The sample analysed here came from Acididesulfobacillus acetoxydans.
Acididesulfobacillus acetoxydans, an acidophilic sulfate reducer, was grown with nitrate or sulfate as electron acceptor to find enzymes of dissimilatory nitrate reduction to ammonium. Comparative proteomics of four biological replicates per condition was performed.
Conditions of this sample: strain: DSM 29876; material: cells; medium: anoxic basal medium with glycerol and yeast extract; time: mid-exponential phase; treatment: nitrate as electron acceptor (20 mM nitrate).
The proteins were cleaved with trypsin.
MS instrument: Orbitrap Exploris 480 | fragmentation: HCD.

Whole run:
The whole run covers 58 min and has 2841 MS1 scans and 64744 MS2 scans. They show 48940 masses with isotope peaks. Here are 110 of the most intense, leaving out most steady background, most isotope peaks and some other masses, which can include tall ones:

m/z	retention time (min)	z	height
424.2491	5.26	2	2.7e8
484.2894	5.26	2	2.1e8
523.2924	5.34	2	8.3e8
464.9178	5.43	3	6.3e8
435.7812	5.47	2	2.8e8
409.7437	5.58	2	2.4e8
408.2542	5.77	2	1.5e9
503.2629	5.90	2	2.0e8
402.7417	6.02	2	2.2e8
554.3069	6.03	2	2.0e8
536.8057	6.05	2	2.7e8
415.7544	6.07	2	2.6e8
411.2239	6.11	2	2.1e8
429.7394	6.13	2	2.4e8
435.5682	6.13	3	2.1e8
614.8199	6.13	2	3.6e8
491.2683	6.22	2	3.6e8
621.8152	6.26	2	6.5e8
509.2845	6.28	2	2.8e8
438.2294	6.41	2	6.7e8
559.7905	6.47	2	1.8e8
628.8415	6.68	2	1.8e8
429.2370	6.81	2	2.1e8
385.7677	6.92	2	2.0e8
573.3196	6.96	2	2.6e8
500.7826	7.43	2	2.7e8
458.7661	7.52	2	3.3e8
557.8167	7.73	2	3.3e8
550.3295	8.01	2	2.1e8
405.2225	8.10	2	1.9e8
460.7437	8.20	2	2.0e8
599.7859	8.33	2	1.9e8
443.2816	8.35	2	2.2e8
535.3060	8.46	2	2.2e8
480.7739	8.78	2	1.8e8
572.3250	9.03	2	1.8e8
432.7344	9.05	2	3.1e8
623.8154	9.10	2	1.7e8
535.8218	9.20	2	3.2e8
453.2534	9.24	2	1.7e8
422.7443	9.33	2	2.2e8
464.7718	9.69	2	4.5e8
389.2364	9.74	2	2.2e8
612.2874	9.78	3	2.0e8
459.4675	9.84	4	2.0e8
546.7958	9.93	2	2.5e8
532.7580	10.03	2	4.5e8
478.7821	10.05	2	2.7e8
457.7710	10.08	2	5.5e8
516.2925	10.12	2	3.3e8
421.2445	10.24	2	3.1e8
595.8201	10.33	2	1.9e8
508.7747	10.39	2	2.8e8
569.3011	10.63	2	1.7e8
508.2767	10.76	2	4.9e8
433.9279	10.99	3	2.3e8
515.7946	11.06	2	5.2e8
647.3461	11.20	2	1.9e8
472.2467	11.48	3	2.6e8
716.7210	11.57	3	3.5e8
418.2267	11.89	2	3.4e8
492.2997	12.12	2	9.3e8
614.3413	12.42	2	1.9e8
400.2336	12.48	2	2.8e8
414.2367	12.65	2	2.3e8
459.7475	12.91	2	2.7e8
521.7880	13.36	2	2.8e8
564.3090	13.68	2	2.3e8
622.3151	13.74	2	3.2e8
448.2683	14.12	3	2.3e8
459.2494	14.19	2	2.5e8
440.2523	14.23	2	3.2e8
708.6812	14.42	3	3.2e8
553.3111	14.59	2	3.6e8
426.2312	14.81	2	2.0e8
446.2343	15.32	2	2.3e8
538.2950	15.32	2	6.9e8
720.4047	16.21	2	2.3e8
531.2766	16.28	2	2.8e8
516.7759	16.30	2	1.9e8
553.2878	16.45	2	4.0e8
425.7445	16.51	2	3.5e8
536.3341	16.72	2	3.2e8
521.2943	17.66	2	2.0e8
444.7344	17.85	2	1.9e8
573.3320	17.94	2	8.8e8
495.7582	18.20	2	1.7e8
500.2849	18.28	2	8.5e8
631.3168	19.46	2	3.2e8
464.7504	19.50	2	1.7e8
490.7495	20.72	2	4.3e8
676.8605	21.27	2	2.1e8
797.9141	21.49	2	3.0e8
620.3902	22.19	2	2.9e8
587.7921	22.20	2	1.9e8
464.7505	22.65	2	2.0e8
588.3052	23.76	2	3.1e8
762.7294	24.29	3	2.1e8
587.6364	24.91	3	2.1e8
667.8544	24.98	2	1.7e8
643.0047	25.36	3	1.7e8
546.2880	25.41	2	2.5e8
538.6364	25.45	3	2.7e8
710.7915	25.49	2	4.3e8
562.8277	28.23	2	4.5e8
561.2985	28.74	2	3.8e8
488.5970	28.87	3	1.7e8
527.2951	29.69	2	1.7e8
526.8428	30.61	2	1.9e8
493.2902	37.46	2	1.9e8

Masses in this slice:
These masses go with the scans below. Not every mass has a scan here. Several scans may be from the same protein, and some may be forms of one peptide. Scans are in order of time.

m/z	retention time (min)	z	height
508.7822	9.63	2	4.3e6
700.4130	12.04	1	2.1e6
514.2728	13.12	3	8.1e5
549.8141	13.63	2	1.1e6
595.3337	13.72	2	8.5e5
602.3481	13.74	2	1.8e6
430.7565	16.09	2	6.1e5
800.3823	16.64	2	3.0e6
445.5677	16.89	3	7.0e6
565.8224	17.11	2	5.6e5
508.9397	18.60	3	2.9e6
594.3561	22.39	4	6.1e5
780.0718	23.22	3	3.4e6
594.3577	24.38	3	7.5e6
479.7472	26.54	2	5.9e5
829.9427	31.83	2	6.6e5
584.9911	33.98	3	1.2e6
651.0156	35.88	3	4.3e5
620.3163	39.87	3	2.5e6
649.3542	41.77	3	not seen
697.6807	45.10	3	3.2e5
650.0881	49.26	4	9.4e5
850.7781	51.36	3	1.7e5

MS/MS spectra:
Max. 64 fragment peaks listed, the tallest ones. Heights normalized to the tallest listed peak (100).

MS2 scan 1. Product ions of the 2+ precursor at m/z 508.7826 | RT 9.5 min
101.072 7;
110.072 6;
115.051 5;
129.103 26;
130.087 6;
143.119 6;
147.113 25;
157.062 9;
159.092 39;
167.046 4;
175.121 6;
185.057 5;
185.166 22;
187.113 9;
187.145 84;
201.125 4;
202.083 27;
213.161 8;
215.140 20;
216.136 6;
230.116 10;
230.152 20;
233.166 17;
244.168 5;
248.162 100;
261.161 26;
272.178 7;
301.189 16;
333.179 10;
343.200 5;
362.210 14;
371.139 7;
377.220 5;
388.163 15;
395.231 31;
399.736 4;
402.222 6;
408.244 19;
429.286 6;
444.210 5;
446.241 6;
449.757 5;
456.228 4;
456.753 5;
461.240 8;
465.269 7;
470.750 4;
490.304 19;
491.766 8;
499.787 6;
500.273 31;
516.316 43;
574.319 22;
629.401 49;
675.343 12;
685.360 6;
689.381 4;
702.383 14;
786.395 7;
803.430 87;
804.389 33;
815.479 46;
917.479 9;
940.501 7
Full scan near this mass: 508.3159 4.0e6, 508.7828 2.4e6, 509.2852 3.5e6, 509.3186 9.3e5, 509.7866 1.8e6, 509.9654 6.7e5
Match: SNWISKGPK
Match probability: 0.99
Fragment assignments: 129.103 (y1-H2O) | 130.087 (y1-NH3) | 147.113 (y1) | 159.092 (immonium W) | 185.057 (b2-NH3) | 202.083 (b2) | 244.168 (y2) | 301.189 (y3) | 371.139 (b3-NH3) | 388.163 (b3) | 399.736 (y7-NH3^2+) | 408.244 (y7^2+) | 429.286 (y4) | 456.753 (y8-NH3^2+) | 465.269 (y8^2+) | 500.273 (precursor-NH3^2+) | 516.316 (y5) | 629.401 (y6) | 815.479 (y7)

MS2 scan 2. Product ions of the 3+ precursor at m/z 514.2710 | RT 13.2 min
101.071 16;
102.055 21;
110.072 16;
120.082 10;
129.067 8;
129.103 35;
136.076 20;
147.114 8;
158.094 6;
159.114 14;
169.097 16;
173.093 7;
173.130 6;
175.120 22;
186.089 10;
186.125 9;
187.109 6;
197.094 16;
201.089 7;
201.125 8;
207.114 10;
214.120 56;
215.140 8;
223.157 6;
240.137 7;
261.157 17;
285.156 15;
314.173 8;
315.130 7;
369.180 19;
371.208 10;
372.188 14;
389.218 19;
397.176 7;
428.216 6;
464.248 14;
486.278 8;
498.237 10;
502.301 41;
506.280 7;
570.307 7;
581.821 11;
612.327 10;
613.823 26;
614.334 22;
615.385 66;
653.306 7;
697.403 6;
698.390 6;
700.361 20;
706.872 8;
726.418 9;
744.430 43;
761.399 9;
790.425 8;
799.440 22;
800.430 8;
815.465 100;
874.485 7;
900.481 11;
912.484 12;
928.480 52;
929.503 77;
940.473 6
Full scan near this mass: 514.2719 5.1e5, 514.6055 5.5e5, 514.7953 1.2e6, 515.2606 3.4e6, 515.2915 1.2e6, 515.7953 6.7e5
Match: GASVSAGHLM[+15.9949]PTQLR
Match probability: 0.90
Fragment assignments: 101.071 (a2) | 110.072 (immonium H) | 129.067 (b2) | 158.094 (y1-NH3) | 175.120 (y1) | 506.280 (y8^2+) | 570.307 (y10^2+) | 581.821 (y11-CH4SO^2+) | 613.823 (y11^2+) | 697.403 (y6-CH4SO) | 706.872 (y13^2+) | 761.399 (y6) | 874.485 (y7)
Likely also present: VNAELLQNK, charge 2, m/z 514.80; its peaks: 147.114 (y1) | 214.120 (b2) | 261.157 (y2) | 285.156 (b3) | 389.218 (y3) | 502.301 (y4) | 615.385 (y5) | 744.430 (y6) | 815.465 (y7)

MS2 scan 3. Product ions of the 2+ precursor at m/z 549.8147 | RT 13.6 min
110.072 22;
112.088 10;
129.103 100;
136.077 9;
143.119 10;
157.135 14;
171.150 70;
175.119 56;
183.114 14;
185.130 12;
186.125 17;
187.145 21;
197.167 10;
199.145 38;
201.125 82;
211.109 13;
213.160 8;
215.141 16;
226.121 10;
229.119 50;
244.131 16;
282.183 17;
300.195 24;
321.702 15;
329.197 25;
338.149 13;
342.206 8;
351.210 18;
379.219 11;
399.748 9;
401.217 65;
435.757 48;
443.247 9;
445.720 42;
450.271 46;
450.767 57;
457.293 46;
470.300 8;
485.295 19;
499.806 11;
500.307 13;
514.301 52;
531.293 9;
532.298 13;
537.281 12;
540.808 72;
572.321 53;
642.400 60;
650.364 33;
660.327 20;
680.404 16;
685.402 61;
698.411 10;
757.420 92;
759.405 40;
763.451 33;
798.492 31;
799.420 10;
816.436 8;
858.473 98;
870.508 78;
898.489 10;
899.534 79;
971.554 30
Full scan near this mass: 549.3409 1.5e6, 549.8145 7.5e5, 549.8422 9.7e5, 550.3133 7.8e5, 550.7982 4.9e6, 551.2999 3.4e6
Match: EVLDKLPER
Match probability: 0.99
Fragment assignments: 112.088 (immonium R-NH3) | 175.119 (y1) | 201.125 (a2) | 211.109 (b2-H2O) | 229.119 (b2) | 321.702 (y5^2+) | 342.206 (b3) | 379.219 (y6^2+) | 401.217 (y3) | 435.757 (y7^2+) | 470.300 (LDKL internal) | 485.295 (y8^2+) | 514.301 (y4) | 540.808 (precursor-H2O^2+) | 642.400 (y5) | 680.404 (b6-H2O) | 698.411 (b6) | 757.420 (y6) | 870.508 (y7)
Likely also present: VVTLLDKPGR, charge 2, m/z 549.34; its peaks: 199.145 (b2) | 300.195 (b3) | 329.197 (y3) | 457.293 (y4) | 572.321 (y5) | 685.402 (y6) | 798.492 (y7) | 899.534 (y8)

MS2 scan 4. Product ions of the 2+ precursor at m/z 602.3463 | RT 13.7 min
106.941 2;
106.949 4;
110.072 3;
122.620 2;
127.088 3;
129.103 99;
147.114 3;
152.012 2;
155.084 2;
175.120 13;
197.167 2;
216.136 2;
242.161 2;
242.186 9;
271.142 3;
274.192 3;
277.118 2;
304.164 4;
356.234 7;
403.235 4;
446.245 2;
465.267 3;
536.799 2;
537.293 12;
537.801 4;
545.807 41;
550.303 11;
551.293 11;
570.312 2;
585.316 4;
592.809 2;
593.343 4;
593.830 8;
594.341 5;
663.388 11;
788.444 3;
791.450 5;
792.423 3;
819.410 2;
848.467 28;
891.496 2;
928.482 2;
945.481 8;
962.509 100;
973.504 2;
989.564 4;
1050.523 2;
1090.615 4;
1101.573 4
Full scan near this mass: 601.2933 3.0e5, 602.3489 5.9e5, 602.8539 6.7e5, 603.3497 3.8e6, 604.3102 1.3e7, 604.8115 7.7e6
Match: IKNGQLFVER
Match probability: 0.99
Fragment assignments: 175.120 (y1) | 242.186 (b2) | 304.164 (y2) | 356.234 (b3) | 403.235 (y3) | 446.245 (GQLF internal) | 536.799 (y9-H2O^2+) | 537.293 (y9-NH3^2+) | 545.807 (y9^2+) | 550.303 (y4) | 593.343 (precursor-H2O^2+) | 593.830 (precursor-NH3^2+) | 663.388 (y5) | 791.450 (y6) | 848.467 (y7) | 945.481 (y8-NH3) | 962.509 (y8) | 1090.615 (y9)

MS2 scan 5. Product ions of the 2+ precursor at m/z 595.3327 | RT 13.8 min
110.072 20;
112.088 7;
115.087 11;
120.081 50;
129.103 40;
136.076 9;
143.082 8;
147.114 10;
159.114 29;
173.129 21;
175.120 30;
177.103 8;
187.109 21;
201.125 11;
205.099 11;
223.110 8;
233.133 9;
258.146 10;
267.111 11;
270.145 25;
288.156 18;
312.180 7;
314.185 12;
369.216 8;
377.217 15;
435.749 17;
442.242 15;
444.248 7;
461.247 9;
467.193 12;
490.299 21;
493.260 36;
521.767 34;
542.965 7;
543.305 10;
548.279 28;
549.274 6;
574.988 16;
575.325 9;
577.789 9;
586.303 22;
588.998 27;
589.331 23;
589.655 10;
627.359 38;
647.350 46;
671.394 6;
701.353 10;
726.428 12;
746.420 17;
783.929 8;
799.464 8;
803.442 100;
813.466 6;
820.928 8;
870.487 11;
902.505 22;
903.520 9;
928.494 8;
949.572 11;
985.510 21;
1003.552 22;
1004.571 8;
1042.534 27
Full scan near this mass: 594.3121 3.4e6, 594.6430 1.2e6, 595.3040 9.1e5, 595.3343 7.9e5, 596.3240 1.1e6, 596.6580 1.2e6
Match: SVTVGVVSATNR
Match probability: 0.99
Fragment assignments: 112.088 (immonium R-NH3) | 159.114 (a2) | 175.120 (y1) | 187.109 (b2) | 258.146 (TVG internal) | 270.145 (b3-H2O) | 288.156 (b3) | 369.216 (b4-H2O) | 444.248 (b5) | 461.247 (y4) | 548.279 (y5) | 647.350 (y6) | 746.420 (y7) | 803.442 (y8) | 902.505 (y9) | 1003.552 (y10)

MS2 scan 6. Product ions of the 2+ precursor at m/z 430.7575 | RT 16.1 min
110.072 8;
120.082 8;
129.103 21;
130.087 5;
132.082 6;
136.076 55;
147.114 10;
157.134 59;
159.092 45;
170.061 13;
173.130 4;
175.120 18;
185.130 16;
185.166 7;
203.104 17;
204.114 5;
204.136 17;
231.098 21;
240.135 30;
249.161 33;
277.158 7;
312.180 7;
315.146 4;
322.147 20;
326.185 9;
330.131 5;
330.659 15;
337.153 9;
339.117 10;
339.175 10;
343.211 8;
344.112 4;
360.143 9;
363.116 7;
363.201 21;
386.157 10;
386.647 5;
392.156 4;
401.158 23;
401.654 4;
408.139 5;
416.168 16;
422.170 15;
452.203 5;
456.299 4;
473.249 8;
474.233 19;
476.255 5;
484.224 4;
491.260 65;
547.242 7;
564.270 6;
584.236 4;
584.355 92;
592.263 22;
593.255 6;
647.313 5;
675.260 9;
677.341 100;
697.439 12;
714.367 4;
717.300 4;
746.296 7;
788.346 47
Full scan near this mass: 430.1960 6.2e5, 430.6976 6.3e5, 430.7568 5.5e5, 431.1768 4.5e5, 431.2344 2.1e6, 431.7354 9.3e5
Match: YLGALPAR
Match probability: 0.99
Fragment assignments: 136.076 (immonium Y) | 175.120 (y1) | 249.161 (a2) | 277.158 (b2) | 326.185 (y3-NH3) | 343.211 (y3) | 456.299 (y4) | 584.355 (y6) | 697.439 (y7)

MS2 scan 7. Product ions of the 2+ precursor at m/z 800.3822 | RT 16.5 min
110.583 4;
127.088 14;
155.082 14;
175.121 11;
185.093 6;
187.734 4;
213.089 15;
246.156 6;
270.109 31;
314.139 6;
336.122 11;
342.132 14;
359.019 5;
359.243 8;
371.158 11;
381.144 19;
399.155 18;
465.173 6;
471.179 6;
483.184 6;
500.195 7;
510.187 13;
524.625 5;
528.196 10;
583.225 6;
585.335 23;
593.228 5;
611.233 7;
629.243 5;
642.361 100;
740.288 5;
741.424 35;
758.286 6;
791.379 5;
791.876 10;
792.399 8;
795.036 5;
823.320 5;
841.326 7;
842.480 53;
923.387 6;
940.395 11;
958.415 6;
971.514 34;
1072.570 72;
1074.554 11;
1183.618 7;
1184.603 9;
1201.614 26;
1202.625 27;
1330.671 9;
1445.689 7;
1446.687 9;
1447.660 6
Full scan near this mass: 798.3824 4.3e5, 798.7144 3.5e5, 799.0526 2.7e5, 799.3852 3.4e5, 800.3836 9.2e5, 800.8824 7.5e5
Match: GPDEETETVGPEIAR
Match probability: 0.99
Fragment assignments: 127.088 (a2) | 155.082 (b2) | 175.121 (y1) | 185.093 (PD-CO internal) | 213.089 (PD internal) | 246.156 (y2) | 270.109 (b3) | 342.132 (PDE internal) | 359.243 (y3) | 371.158 (a4) | 381.144 (b4-H2O) | 399.155 (b4) | 510.187 (b5-H2O) | 528.196 (b5) | 585.335 (y5) | 611.233 (b6-H2O) | 629.243 (b6) | 642.361 (y6) | 740.288 (b7-H2O) | 741.424 (y7) | 758.286 (b7) | 791.379 (precursor-H2O^2+) | 791.876 (precursor-NH3^2+) | 841.326 (b8-H2O) | 842.480 (y8) | 940.395 (b9-H2O) | 958.415 (b9) | 971.514 (y9) | 1072.570 (y10) | 1183.618 (y11-H2O) | 1184.603 (y11-NH3) | 1201.614 (y11) | 1202.625 (y11 iso1) | 1330.671 (y12) | 1445.689 (y13) | 1446.687 (y13 iso1)

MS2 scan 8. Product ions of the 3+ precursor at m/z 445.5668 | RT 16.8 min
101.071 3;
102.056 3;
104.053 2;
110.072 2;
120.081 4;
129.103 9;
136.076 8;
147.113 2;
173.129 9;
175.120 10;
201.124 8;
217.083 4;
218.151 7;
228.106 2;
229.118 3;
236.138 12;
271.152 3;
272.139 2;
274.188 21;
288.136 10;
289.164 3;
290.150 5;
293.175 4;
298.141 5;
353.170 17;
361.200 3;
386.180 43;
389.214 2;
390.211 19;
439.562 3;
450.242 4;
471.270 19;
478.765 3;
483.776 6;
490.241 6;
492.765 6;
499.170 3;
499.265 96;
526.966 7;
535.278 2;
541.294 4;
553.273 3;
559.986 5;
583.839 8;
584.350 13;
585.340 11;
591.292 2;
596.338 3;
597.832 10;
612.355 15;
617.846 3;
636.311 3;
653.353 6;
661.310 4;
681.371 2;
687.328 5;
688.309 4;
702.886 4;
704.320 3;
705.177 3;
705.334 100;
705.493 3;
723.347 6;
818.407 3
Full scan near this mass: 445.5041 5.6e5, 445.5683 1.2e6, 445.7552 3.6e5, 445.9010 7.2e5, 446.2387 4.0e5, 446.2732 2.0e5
Match: unassigned

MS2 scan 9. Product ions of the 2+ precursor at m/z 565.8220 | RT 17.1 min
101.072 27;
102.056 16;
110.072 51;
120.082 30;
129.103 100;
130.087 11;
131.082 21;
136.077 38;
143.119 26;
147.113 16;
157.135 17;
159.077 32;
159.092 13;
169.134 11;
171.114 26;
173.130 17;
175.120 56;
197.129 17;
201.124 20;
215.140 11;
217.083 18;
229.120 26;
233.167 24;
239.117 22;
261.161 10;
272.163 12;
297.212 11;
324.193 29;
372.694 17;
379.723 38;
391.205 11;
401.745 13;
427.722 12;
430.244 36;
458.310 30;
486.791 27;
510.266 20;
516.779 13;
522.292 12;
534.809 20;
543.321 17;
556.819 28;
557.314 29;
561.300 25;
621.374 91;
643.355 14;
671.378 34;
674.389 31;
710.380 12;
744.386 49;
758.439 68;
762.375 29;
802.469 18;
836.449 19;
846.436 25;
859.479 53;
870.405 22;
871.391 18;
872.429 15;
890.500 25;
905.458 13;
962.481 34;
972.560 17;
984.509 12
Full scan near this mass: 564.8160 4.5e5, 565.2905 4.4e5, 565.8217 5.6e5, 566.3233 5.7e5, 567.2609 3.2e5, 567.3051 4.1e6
Match: SALTHYAVLR
Match probability: 0.99
Fragment assignments: 110.072 (immonium H) | 131.082 (a2) | 136.077 (immonium Y) | 143.119 (AV-CO internal) | 159.077 (b2) | 171.114 (AV internal) | 175.120 (y1) | 197.129 (LT-H2O internal) | 215.140 (LT internal) | 239.117 (TH internal) | 272.163 (b3) | 372.694 (b7^2+) | 379.723 (y6^2+) | 430.244 (y7^2+) | 458.310 (y4) | 486.791 (y8^2+) | 510.266 (b5) | 556.819 (precursor-H2O^2+) | 557.314 (precursor-NH3^2+) | 621.374 (y5) | 758.439 (y6) | 859.479 (y7) | 972.560 (y8)

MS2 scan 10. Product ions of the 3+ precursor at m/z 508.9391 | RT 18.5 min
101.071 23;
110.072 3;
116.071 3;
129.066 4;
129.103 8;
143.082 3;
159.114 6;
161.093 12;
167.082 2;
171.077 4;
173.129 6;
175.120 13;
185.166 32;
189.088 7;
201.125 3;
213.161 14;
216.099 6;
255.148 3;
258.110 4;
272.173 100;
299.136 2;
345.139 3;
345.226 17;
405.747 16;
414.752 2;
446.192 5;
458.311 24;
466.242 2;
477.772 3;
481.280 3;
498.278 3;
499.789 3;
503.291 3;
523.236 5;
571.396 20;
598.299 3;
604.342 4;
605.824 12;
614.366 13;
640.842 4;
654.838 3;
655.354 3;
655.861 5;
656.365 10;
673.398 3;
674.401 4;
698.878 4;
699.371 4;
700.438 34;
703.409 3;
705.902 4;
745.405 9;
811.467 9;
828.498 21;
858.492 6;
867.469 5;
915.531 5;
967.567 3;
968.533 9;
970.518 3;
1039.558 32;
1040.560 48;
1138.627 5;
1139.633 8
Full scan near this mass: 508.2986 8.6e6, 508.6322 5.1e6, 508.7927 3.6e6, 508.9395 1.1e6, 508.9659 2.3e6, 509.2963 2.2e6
Relative to scan 2, this peptide measures about 16.00 Da lighter. Shared peaks include that scan's b2 and y1. Shifted by that mass, divided by the ion's charge: that scan's y6 to 745.405, y7 to 858.492, y8^2+ to 498.278, y11^2+ to 605.824, y13^2+ to 698.878.
Match: GASVSAGHLMPTQLR
Match probability: 0.99
Fragment assignments: 101.071 (a2) | 110.072 (immonium H) | 129.066 (b2) | 175.120 (y1) | 216.099 (b3) | 498.278 (y8^2+) | 605.824 (y11^2+) | 614.366 (y5) | 655.354 (y12^2+) | 655.861 (y12^2+ iso1) | 698.878 (y13^2+) | 745.405 (y6) | 858.492 (y7)
Likely also present: TSQEIIGLR, charge 2, m/z 508.79; its peaks: 189.088 (b2) | 345.226 (y3) | 446.192 (b4) | 458.311 (y4) | 571.396 (y5) | 700.438 (y6) | 828.498 (y7) | 915.531 (y8)

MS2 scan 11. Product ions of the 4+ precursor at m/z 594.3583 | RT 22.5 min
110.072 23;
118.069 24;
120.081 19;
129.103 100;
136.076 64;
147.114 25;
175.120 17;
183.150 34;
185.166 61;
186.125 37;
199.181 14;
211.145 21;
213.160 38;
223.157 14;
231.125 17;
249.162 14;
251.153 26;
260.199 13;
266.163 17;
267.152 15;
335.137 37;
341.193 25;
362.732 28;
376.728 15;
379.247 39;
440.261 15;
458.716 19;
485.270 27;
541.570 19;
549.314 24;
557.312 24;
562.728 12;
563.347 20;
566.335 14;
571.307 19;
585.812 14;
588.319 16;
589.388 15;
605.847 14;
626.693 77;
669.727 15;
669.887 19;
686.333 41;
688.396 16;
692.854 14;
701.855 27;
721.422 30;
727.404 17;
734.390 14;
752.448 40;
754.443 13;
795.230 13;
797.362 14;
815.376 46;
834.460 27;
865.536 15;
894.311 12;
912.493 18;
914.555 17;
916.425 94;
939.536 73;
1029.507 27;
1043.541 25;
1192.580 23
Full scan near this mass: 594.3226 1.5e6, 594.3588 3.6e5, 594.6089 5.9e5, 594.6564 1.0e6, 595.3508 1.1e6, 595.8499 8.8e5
Match: LVVGKPLTLDQLKAPEGVANRR
Match probability: 0.99
Fragment assignments: 175.120 (y1) | 185.166 (a2) | 213.160 (b2) | 485.270 (y9^2+) | 549.314 (y10^2+) | 605.847 (y11^2+) | 626.693 (y17^3+) | 669.887 (y12^2+) | 688.396 (y19^3+) | 721.422 (y20^3+) | 727.404 (y13^2+) | 754.443 (y21^3+) | 834.460 (y15^2+) | 939.536 (y17^2+)
Likely also present: KHIPIYLTEDMVGHK, charge 3, m/z 594.32; its peaks: 147.114 (y1) | 266.163 (b2) | 341.193 (y3) | 379.247 (b3) | 440.261 (y4) | 571.307 (y5) | 589.388 (b5) | 686.333 (y6) | 752.448 (b6) | 815.376 (y7) | 865.536 (b7) | 916.425 (y8) | 1029.507 (y9)

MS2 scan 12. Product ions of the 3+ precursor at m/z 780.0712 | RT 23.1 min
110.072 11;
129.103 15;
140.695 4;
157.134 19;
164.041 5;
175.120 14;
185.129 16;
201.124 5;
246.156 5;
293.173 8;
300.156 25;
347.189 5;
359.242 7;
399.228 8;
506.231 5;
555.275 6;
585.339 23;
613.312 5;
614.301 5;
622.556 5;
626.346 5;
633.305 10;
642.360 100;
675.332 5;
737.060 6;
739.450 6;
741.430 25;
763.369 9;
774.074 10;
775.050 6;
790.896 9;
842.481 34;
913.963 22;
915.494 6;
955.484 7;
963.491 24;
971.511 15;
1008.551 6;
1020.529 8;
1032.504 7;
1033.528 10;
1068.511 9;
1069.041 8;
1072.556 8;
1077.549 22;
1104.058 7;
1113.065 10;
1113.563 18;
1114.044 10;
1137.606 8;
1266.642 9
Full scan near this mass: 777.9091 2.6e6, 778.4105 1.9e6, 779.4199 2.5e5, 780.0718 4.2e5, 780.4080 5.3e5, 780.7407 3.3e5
Relative to scan 7, this peptide measures about 738.44 Da heavier. The peaks in common include scan 7's y2, y3, y5, y6, y7, y8, y9 and y10. Shifted by that mass: scan 7's b3 to 1008.551 (b10 here), b4 to 1137.606 (b11 here), b5 to 1266.642 (b12 here).
Match: IADLVARGPDEETETVGPEIAR
Match probability: 0.99
Fragment assignments: 157.134 (a2) | 175.120 (y1) | 185.129 (b2) | 201.124 (TV internal) | 246.156 (y2) | 293.173 (y5^2+) | 300.156 (b3) | 359.242 (y3) | 399.228 (ADLV internal) | 585.339 (y5) | 642.360 (y6) | 739.450 (b7) | 741.430 (y7) | 774.074 (precursor-H2O^3+) | 842.481 (y8) | 913.963 (y17^2+) | 963.491 (y18^2+) | 971.511 (y9) | 1008.551 (b10) | 1069.041 (y20-NH3^2+) | 1072.556 (y10) | 1077.549 (y20^2+) | 1104.058 (y21-H2O^2+) | 1113.065 (y21^2+) | 1113.563 (y21^2+ iso1) | 1137.606 (b11) | 1266.642 (b12)

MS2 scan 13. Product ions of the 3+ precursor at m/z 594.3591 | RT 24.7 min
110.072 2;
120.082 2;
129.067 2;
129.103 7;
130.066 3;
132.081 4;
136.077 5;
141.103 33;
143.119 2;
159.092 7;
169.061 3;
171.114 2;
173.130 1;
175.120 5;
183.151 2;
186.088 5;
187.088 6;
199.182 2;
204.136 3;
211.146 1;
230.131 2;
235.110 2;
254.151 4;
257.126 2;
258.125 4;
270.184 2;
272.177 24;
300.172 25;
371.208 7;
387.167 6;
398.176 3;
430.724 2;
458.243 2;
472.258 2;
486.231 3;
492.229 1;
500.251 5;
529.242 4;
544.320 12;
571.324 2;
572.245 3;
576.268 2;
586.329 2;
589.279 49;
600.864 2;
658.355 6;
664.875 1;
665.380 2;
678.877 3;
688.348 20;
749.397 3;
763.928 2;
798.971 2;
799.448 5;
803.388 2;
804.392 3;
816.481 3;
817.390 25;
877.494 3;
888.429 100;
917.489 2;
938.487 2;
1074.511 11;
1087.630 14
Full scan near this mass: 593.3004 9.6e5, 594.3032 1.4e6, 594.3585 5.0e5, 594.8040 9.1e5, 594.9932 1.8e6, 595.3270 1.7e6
Match: IALKEVLDKLPEREK
Match probability: 0.60
Fragment assignments: 129.103 (y1-H2O) | 130.066 (y2-NH3^2+) | 658.355 (y5) | 798.971 (y13^2+)
Likely also present: IWAEVPMGER, charge 2, m/z 594.30; its peaks: 175.120 (y1) | 300.172 (b2) | 371.208 (b3) | 500.251 (b4) | 589.279 (y5) | 688.348 (y6) | 817.390 (y7) | 888.429 (y8)

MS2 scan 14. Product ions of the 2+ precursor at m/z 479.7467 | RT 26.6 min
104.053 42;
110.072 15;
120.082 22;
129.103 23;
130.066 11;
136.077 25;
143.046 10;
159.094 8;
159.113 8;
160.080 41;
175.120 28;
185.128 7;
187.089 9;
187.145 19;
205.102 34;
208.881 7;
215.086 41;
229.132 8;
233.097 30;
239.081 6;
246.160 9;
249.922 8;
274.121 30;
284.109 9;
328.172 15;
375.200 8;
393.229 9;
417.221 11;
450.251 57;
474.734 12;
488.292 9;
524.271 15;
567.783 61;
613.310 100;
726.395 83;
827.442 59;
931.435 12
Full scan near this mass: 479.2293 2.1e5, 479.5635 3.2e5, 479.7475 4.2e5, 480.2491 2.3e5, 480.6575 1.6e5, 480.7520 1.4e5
Match: MTLYGFAR
Match probability: 0.99
Fragment assignments: 104.053 (immonium M) | 120.082 (immonium F) | 136.077 (immonium Y) | 175.120 (y1) | 205.102 (a2) | 215.086 (b2-H2O) | 229.132 (y2-NH3) | 233.097 (b2) | 246.160 (y2) | 328.172 (b3-H2O) | 393.229 (y3) | 450.251 (y4) | 613.310 (y5) | 726.395 (y6) | 827.442 (y7)

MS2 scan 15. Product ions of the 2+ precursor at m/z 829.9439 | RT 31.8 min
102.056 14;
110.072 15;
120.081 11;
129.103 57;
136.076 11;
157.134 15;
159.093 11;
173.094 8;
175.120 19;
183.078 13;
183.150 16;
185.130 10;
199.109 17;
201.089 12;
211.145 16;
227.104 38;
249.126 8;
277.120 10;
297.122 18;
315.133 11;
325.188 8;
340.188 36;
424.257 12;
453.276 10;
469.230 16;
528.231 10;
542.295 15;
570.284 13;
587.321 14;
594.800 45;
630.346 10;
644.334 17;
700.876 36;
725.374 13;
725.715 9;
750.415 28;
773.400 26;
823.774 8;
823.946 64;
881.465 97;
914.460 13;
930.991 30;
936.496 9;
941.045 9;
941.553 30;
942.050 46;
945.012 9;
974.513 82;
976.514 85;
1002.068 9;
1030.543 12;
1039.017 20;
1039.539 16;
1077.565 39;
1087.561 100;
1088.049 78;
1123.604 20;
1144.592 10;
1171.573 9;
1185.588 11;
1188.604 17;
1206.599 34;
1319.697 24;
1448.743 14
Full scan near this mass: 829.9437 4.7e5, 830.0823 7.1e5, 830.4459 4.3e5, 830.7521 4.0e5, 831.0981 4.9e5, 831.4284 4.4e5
Match: LPELETPVELEYAR
Match probability: 0.99
Fragment assignments: 102.056 (immonium E) | 136.076 (immonium Y) | 175.120 (y1) | 183.150 (a2) | 211.145 (b2) | 340.188 (b3) | 453.276 (b4) | 469.230 (PELE internal) | 570.284 (PELET internal) | 594.800 (y10-H2O^2+) | 773.400 (y13^2+) | 976.514 (y8) | 1077.565 (y9) | 1188.604 (y10-H2O) | 1206.599 (y10) | 1319.697 (y11) | 1448.743 (y12)

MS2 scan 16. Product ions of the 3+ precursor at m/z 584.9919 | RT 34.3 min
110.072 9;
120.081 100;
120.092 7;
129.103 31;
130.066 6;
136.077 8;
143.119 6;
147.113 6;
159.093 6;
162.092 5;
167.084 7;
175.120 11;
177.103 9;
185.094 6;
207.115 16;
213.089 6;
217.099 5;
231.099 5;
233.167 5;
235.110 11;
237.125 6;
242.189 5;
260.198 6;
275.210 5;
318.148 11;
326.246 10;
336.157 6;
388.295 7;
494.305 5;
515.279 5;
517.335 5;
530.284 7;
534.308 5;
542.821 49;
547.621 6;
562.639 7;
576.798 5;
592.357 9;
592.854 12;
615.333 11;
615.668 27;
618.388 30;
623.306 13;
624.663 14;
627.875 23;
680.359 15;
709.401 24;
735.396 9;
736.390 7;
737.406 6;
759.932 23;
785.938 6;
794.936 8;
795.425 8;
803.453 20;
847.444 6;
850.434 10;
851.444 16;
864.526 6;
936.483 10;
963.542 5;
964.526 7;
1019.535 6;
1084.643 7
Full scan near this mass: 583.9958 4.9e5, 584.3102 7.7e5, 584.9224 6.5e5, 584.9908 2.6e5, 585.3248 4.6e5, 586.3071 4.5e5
Match: FSTYAVPMIIGEIRR
Match probability: 0.99
Fragment assignments: 120.081 (immonium F) | 136.077 (immonium Y) | 175.120 (y1) | 207.115 (a2) | 217.099 (b2-H2O) | 235.110 (b2) | 318.148 (b3-H2O) | 336.157 (b3) | 534.308 (y9-NH3^2+) | 542.821 (y9^2+) | 592.357 (y10^2+) | 592.854 (y10^2+ iso1) | 627.875 (y11^2+) | 709.401 (y12^2+) | 759.932 (y13^2+) | 794.936 (y14-NH3^2+) | 803.453 (y14^2+) | 1084.643 (y9)

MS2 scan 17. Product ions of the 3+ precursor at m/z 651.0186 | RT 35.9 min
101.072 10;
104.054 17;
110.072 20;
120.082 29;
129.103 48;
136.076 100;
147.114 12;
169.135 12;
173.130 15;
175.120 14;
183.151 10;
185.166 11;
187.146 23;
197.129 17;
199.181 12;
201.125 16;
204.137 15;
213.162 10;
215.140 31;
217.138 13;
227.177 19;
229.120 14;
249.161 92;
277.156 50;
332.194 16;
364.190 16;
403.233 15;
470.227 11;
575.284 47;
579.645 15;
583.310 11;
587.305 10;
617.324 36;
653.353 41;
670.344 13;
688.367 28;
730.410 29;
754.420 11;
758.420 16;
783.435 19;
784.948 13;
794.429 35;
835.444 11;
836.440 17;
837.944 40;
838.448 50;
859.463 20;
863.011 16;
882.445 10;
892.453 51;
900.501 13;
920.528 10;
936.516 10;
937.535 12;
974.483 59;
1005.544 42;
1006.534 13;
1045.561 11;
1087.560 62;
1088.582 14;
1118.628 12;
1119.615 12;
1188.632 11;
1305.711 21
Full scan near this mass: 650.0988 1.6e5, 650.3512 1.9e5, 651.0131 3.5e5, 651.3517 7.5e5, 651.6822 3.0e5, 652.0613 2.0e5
Match: YLSPEDKLIGFLGDAGAGK
Match probability: 0.99
Fragment assignments: 120.082 (immonium F) | 129.103 (y1-H2O) | 136.076 (immonium Y) | 147.114 (y1) | 173.130 (LS-CO internal) | 199.181 (LI-CO internal) | 201.125 (LS internal) | 204.137 (y2) | 227.177 (LI internal) | 249.161 (a2) | 277.156 (b2) | 332.194 (y4) | 364.190 (b3) | 403.233 (y5) | 470.227 (PEDK internal) | 575.284 (y7) | 583.310 (PEDKL internal) | 688.367 (y8) | 794.429 (y16^2+) | 835.444 (y9) | 837.944 (y17^2+) | 838.448 (y17^2+ iso1) | 892.453 (y10) | 1005.544 (y11) | 1118.628 (y12)

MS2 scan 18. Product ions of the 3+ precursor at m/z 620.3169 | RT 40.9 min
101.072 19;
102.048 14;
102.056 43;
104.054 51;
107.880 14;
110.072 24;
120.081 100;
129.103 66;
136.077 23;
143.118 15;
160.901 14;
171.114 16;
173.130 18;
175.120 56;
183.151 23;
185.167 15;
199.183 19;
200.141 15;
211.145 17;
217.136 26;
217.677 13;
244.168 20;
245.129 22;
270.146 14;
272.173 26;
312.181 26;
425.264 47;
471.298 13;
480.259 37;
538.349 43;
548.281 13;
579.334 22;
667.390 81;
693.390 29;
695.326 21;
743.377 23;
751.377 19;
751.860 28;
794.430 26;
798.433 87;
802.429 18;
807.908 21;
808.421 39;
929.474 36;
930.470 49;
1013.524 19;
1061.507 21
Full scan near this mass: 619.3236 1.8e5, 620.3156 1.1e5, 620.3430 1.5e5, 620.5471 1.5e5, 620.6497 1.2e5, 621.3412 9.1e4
Match: FPLLSDQEMMELLHR
Match probability: 0.99
Fragment assignments: 101.072 (immonium Q) | 102.056 (immonium E) | 104.054 (immonium M) | 110.072 (immonium H) | 120.081 (immonium F) | 175.120 (y1) | 183.151 (PL-CO internal) | 211.145 (PL internal) | 217.136 (a2) | 245.129 (b2) | 312.181 (y2) | 425.264 (y3) | 471.298 (b4) | 538.349 (y4) | 667.390 (y5) | 798.433 (y6) | 807.908 (y13^2+) | 929.474 (y7) | 930.470 (b8) | 1061.507 (b9)

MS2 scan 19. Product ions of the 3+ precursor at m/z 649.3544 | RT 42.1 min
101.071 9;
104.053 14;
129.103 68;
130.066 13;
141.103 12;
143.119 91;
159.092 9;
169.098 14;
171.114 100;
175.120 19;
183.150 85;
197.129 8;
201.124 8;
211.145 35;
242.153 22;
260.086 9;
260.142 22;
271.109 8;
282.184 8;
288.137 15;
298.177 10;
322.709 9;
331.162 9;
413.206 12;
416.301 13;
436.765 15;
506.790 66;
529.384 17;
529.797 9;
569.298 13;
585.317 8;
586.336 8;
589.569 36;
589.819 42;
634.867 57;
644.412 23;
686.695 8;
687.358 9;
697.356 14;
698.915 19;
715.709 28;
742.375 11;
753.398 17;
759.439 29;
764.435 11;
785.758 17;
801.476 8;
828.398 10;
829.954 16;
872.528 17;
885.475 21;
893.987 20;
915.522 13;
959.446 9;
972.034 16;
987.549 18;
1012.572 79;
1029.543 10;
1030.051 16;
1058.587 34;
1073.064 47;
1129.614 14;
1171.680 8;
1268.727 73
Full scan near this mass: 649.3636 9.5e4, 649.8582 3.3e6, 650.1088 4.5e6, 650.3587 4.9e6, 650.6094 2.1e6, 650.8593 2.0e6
Match: unknown
Part of the spectrum fits: GLAPLSDGVQMMKPIADLDDLLKR, charge 4, m/z 649.86; its peaks: 171.114 (b2) | 175.120 (y1) | 416.301 (y3) | 529.384 (y4) | 644.412 (y5) | 759.439 (y6) | 987.549 (y8) | 1058.587 (y9) | 1268.727 (y11)

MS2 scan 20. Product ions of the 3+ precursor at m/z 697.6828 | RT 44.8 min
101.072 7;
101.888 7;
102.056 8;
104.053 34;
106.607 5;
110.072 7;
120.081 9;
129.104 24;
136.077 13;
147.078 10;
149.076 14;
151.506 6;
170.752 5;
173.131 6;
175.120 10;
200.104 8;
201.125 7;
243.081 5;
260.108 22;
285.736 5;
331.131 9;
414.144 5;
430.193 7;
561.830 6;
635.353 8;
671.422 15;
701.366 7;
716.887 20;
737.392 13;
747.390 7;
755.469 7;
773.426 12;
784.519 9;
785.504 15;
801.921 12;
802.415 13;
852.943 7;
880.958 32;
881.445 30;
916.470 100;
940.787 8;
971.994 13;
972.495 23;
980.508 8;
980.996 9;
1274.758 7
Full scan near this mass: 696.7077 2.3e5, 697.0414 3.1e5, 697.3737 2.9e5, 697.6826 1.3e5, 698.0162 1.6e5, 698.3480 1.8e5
Match: MQAGTEEIEEMIGRLVER
Match probability: 0.90
Fragment assignments: 101.072 (immonium Q) | 102.056 (immonium E) | 104.053 (immonium M) | 175.120 (y1) | 200.104 (QA internal) | 243.081 (b2-NH3) | 260.108 (b2) | 737.392 (y12^2+) | 801.921 (y13^2+) | 880.958 (y15^2+) | 916.470 (y16^2+) | 971.994 (y17-NH3^2+) | 972.495 (y17-NH3^2+ iso1) | 980.508 (y17^2+)

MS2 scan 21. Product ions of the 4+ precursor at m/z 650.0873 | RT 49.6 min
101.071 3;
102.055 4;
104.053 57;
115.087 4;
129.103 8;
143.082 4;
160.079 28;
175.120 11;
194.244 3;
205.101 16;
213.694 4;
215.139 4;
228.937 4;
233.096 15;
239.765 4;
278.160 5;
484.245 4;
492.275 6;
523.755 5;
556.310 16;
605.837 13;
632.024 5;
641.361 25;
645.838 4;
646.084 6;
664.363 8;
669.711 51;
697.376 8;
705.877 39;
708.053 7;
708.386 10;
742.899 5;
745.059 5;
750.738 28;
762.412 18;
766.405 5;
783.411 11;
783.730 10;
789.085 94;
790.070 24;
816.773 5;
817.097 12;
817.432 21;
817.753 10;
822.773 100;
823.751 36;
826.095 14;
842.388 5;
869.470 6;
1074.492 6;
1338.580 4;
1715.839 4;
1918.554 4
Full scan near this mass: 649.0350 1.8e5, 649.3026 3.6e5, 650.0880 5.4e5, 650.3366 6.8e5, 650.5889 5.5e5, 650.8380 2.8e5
Match: MTDQDIRDVIEAVQTVVEHSRR
Match probability: 0.99
Fragment assignments: 101.071 (immonium Q) | 102.055 (immonium E) | 104.053 (immonium M) | 175.120 (y1) | 205.101 (a2) | 233.096 (b2) | 278.160 (y4^2+) | 492.275 (y8^2+) | 556.310 (y9^2+) | 605.837 (y10^2+) | 632.024 (y16^3+) | 641.361 (y11^2+) | 645.838 (precursor-NH3^4+) | 646.084 (precursor-NH3^4+ iso1) | 669.711 (y17^3+) | 697.376 (y12-NH3^2+) | 705.877 (y12^2+) | 708.053 (y18^3+) | 708.386 (y18^3+ iso1) | 750.738 (y19^3+) | 762.412 (y13^2+) | 766.405 (y6-NH3) | 783.411 (y6) | 789.085 (y20^3+) | 822.773 (y21^3+) | 842.388 (b7-H2O) | 869.470 (y15^2+) | 1074.492 (b9) | 1715.839 (b15)

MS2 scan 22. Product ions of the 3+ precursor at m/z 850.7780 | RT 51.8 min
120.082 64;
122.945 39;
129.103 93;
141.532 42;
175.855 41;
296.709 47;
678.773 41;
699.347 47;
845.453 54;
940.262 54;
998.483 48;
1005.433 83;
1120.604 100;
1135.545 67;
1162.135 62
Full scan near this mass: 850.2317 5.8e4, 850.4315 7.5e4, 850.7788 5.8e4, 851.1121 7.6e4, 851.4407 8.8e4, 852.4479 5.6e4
Match: unknown

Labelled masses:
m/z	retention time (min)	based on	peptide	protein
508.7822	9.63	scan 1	SNWISKGPK	DegT/DnrJ/EryC1/StrS aminotransferase family (A0A8S0WDW4)
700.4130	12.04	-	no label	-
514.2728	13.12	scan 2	GASVSAGHLM[+15.9949]PTQLR	minC
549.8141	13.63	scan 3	EVLDKLPER	RNA polymerase sigma factor (A0A8S0XC67)
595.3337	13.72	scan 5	SVTVGVVSATNR	Peptidase S1C (A0A8S0WE20)
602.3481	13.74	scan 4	IKNGQLFVER	minC
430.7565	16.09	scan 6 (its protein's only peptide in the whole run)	YLGALPAR	SAM-dependent methyltransferase, MraW methylase (A0A8S0W8V1) (rests on one peptide)
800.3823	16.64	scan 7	GPDEETETVGPEIAR	minC
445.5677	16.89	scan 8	no label	-
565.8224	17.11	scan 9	SALTHYAVLR	RNA pseudouridylate synthase (A0A8S0WHQ4)
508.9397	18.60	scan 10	GASVSAGHLMPTQLR	minC
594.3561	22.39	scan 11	LVVGKPLTLDQLKAPEGVANRR	1-acyl-sn-glycerol-3-phosphate acyltransferase (A0A8S0VXL7)
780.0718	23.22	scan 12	IADLVARGPDEETETVGPEIAR	minC
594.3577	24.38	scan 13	IALKEVLDKLPEREK (uncertain)	RNA polymerase sigma factor (A0A8S0XC67), if the peptide is right
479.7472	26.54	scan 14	MTLYGFAR	1-acyl-sn-glycerol-3-phosphate acyltransferase (A0A8S0VXL7)
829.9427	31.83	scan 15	LPELETPVELEYAR	DegT/DnrJ/EryC1/StrS aminotransferase family (A0A8S0WDW4)
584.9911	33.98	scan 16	FSTYAVPMIIGEIRR	RNA polymerase sigma factor (A0A8S0XC67)
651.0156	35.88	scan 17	YLSPEDKLIGFLGDAGAGK	Lantibiotic protection ABC super ATP binding cassette transporter (A0A8S0W648)
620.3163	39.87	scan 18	FPLLSDQEMMELLHR	RNA polymerase sigma factor (A0A8S0XC67)
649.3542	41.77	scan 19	no label	-
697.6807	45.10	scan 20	MQAGTEEIEEMIGRLVER	DnaD-like protein (A0A8S0WPD7)
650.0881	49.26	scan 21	MTDQDIRDVIEAVQTVVEHSRR	DegT/DnrJ/EryC1/StrS aminotransferase family (A0A8S0WDW4)
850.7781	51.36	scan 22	no label	-

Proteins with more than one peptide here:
- Scans 1, 15 and 21: 3 peptides of DegT/DnrJ/EryC1/StrS aminotransferase family (DEACI_0248, A0A8S0WDW4). These scans cover residues 28-36, 277-290 and 366-387 of its 387 residues.
- Scans 2, 4, 7, 10 and 12: 4 peptides of Probable septum site-determining protein MinC (minC, A0A8S0WKK3). These scans cover residues 167-213 of its 224 residues.
- Scans 3, 16 and 18: 3 peptides of RNA polymerase sigma factor (DEACI_2546, A0A8S0XC67). These scans cover residues 13-27, 87-101 and 202-210 of its 262 residues. Scan 13 may belong here too.
- Scans 11 and 14: 2 peptides of 1-acyl-sn-glycerol-3-phosphate acyltransferase (DEACI_2599, A0A8S0VXL7). These scans cover residues 1-8 and 159-180 of its 194 residues.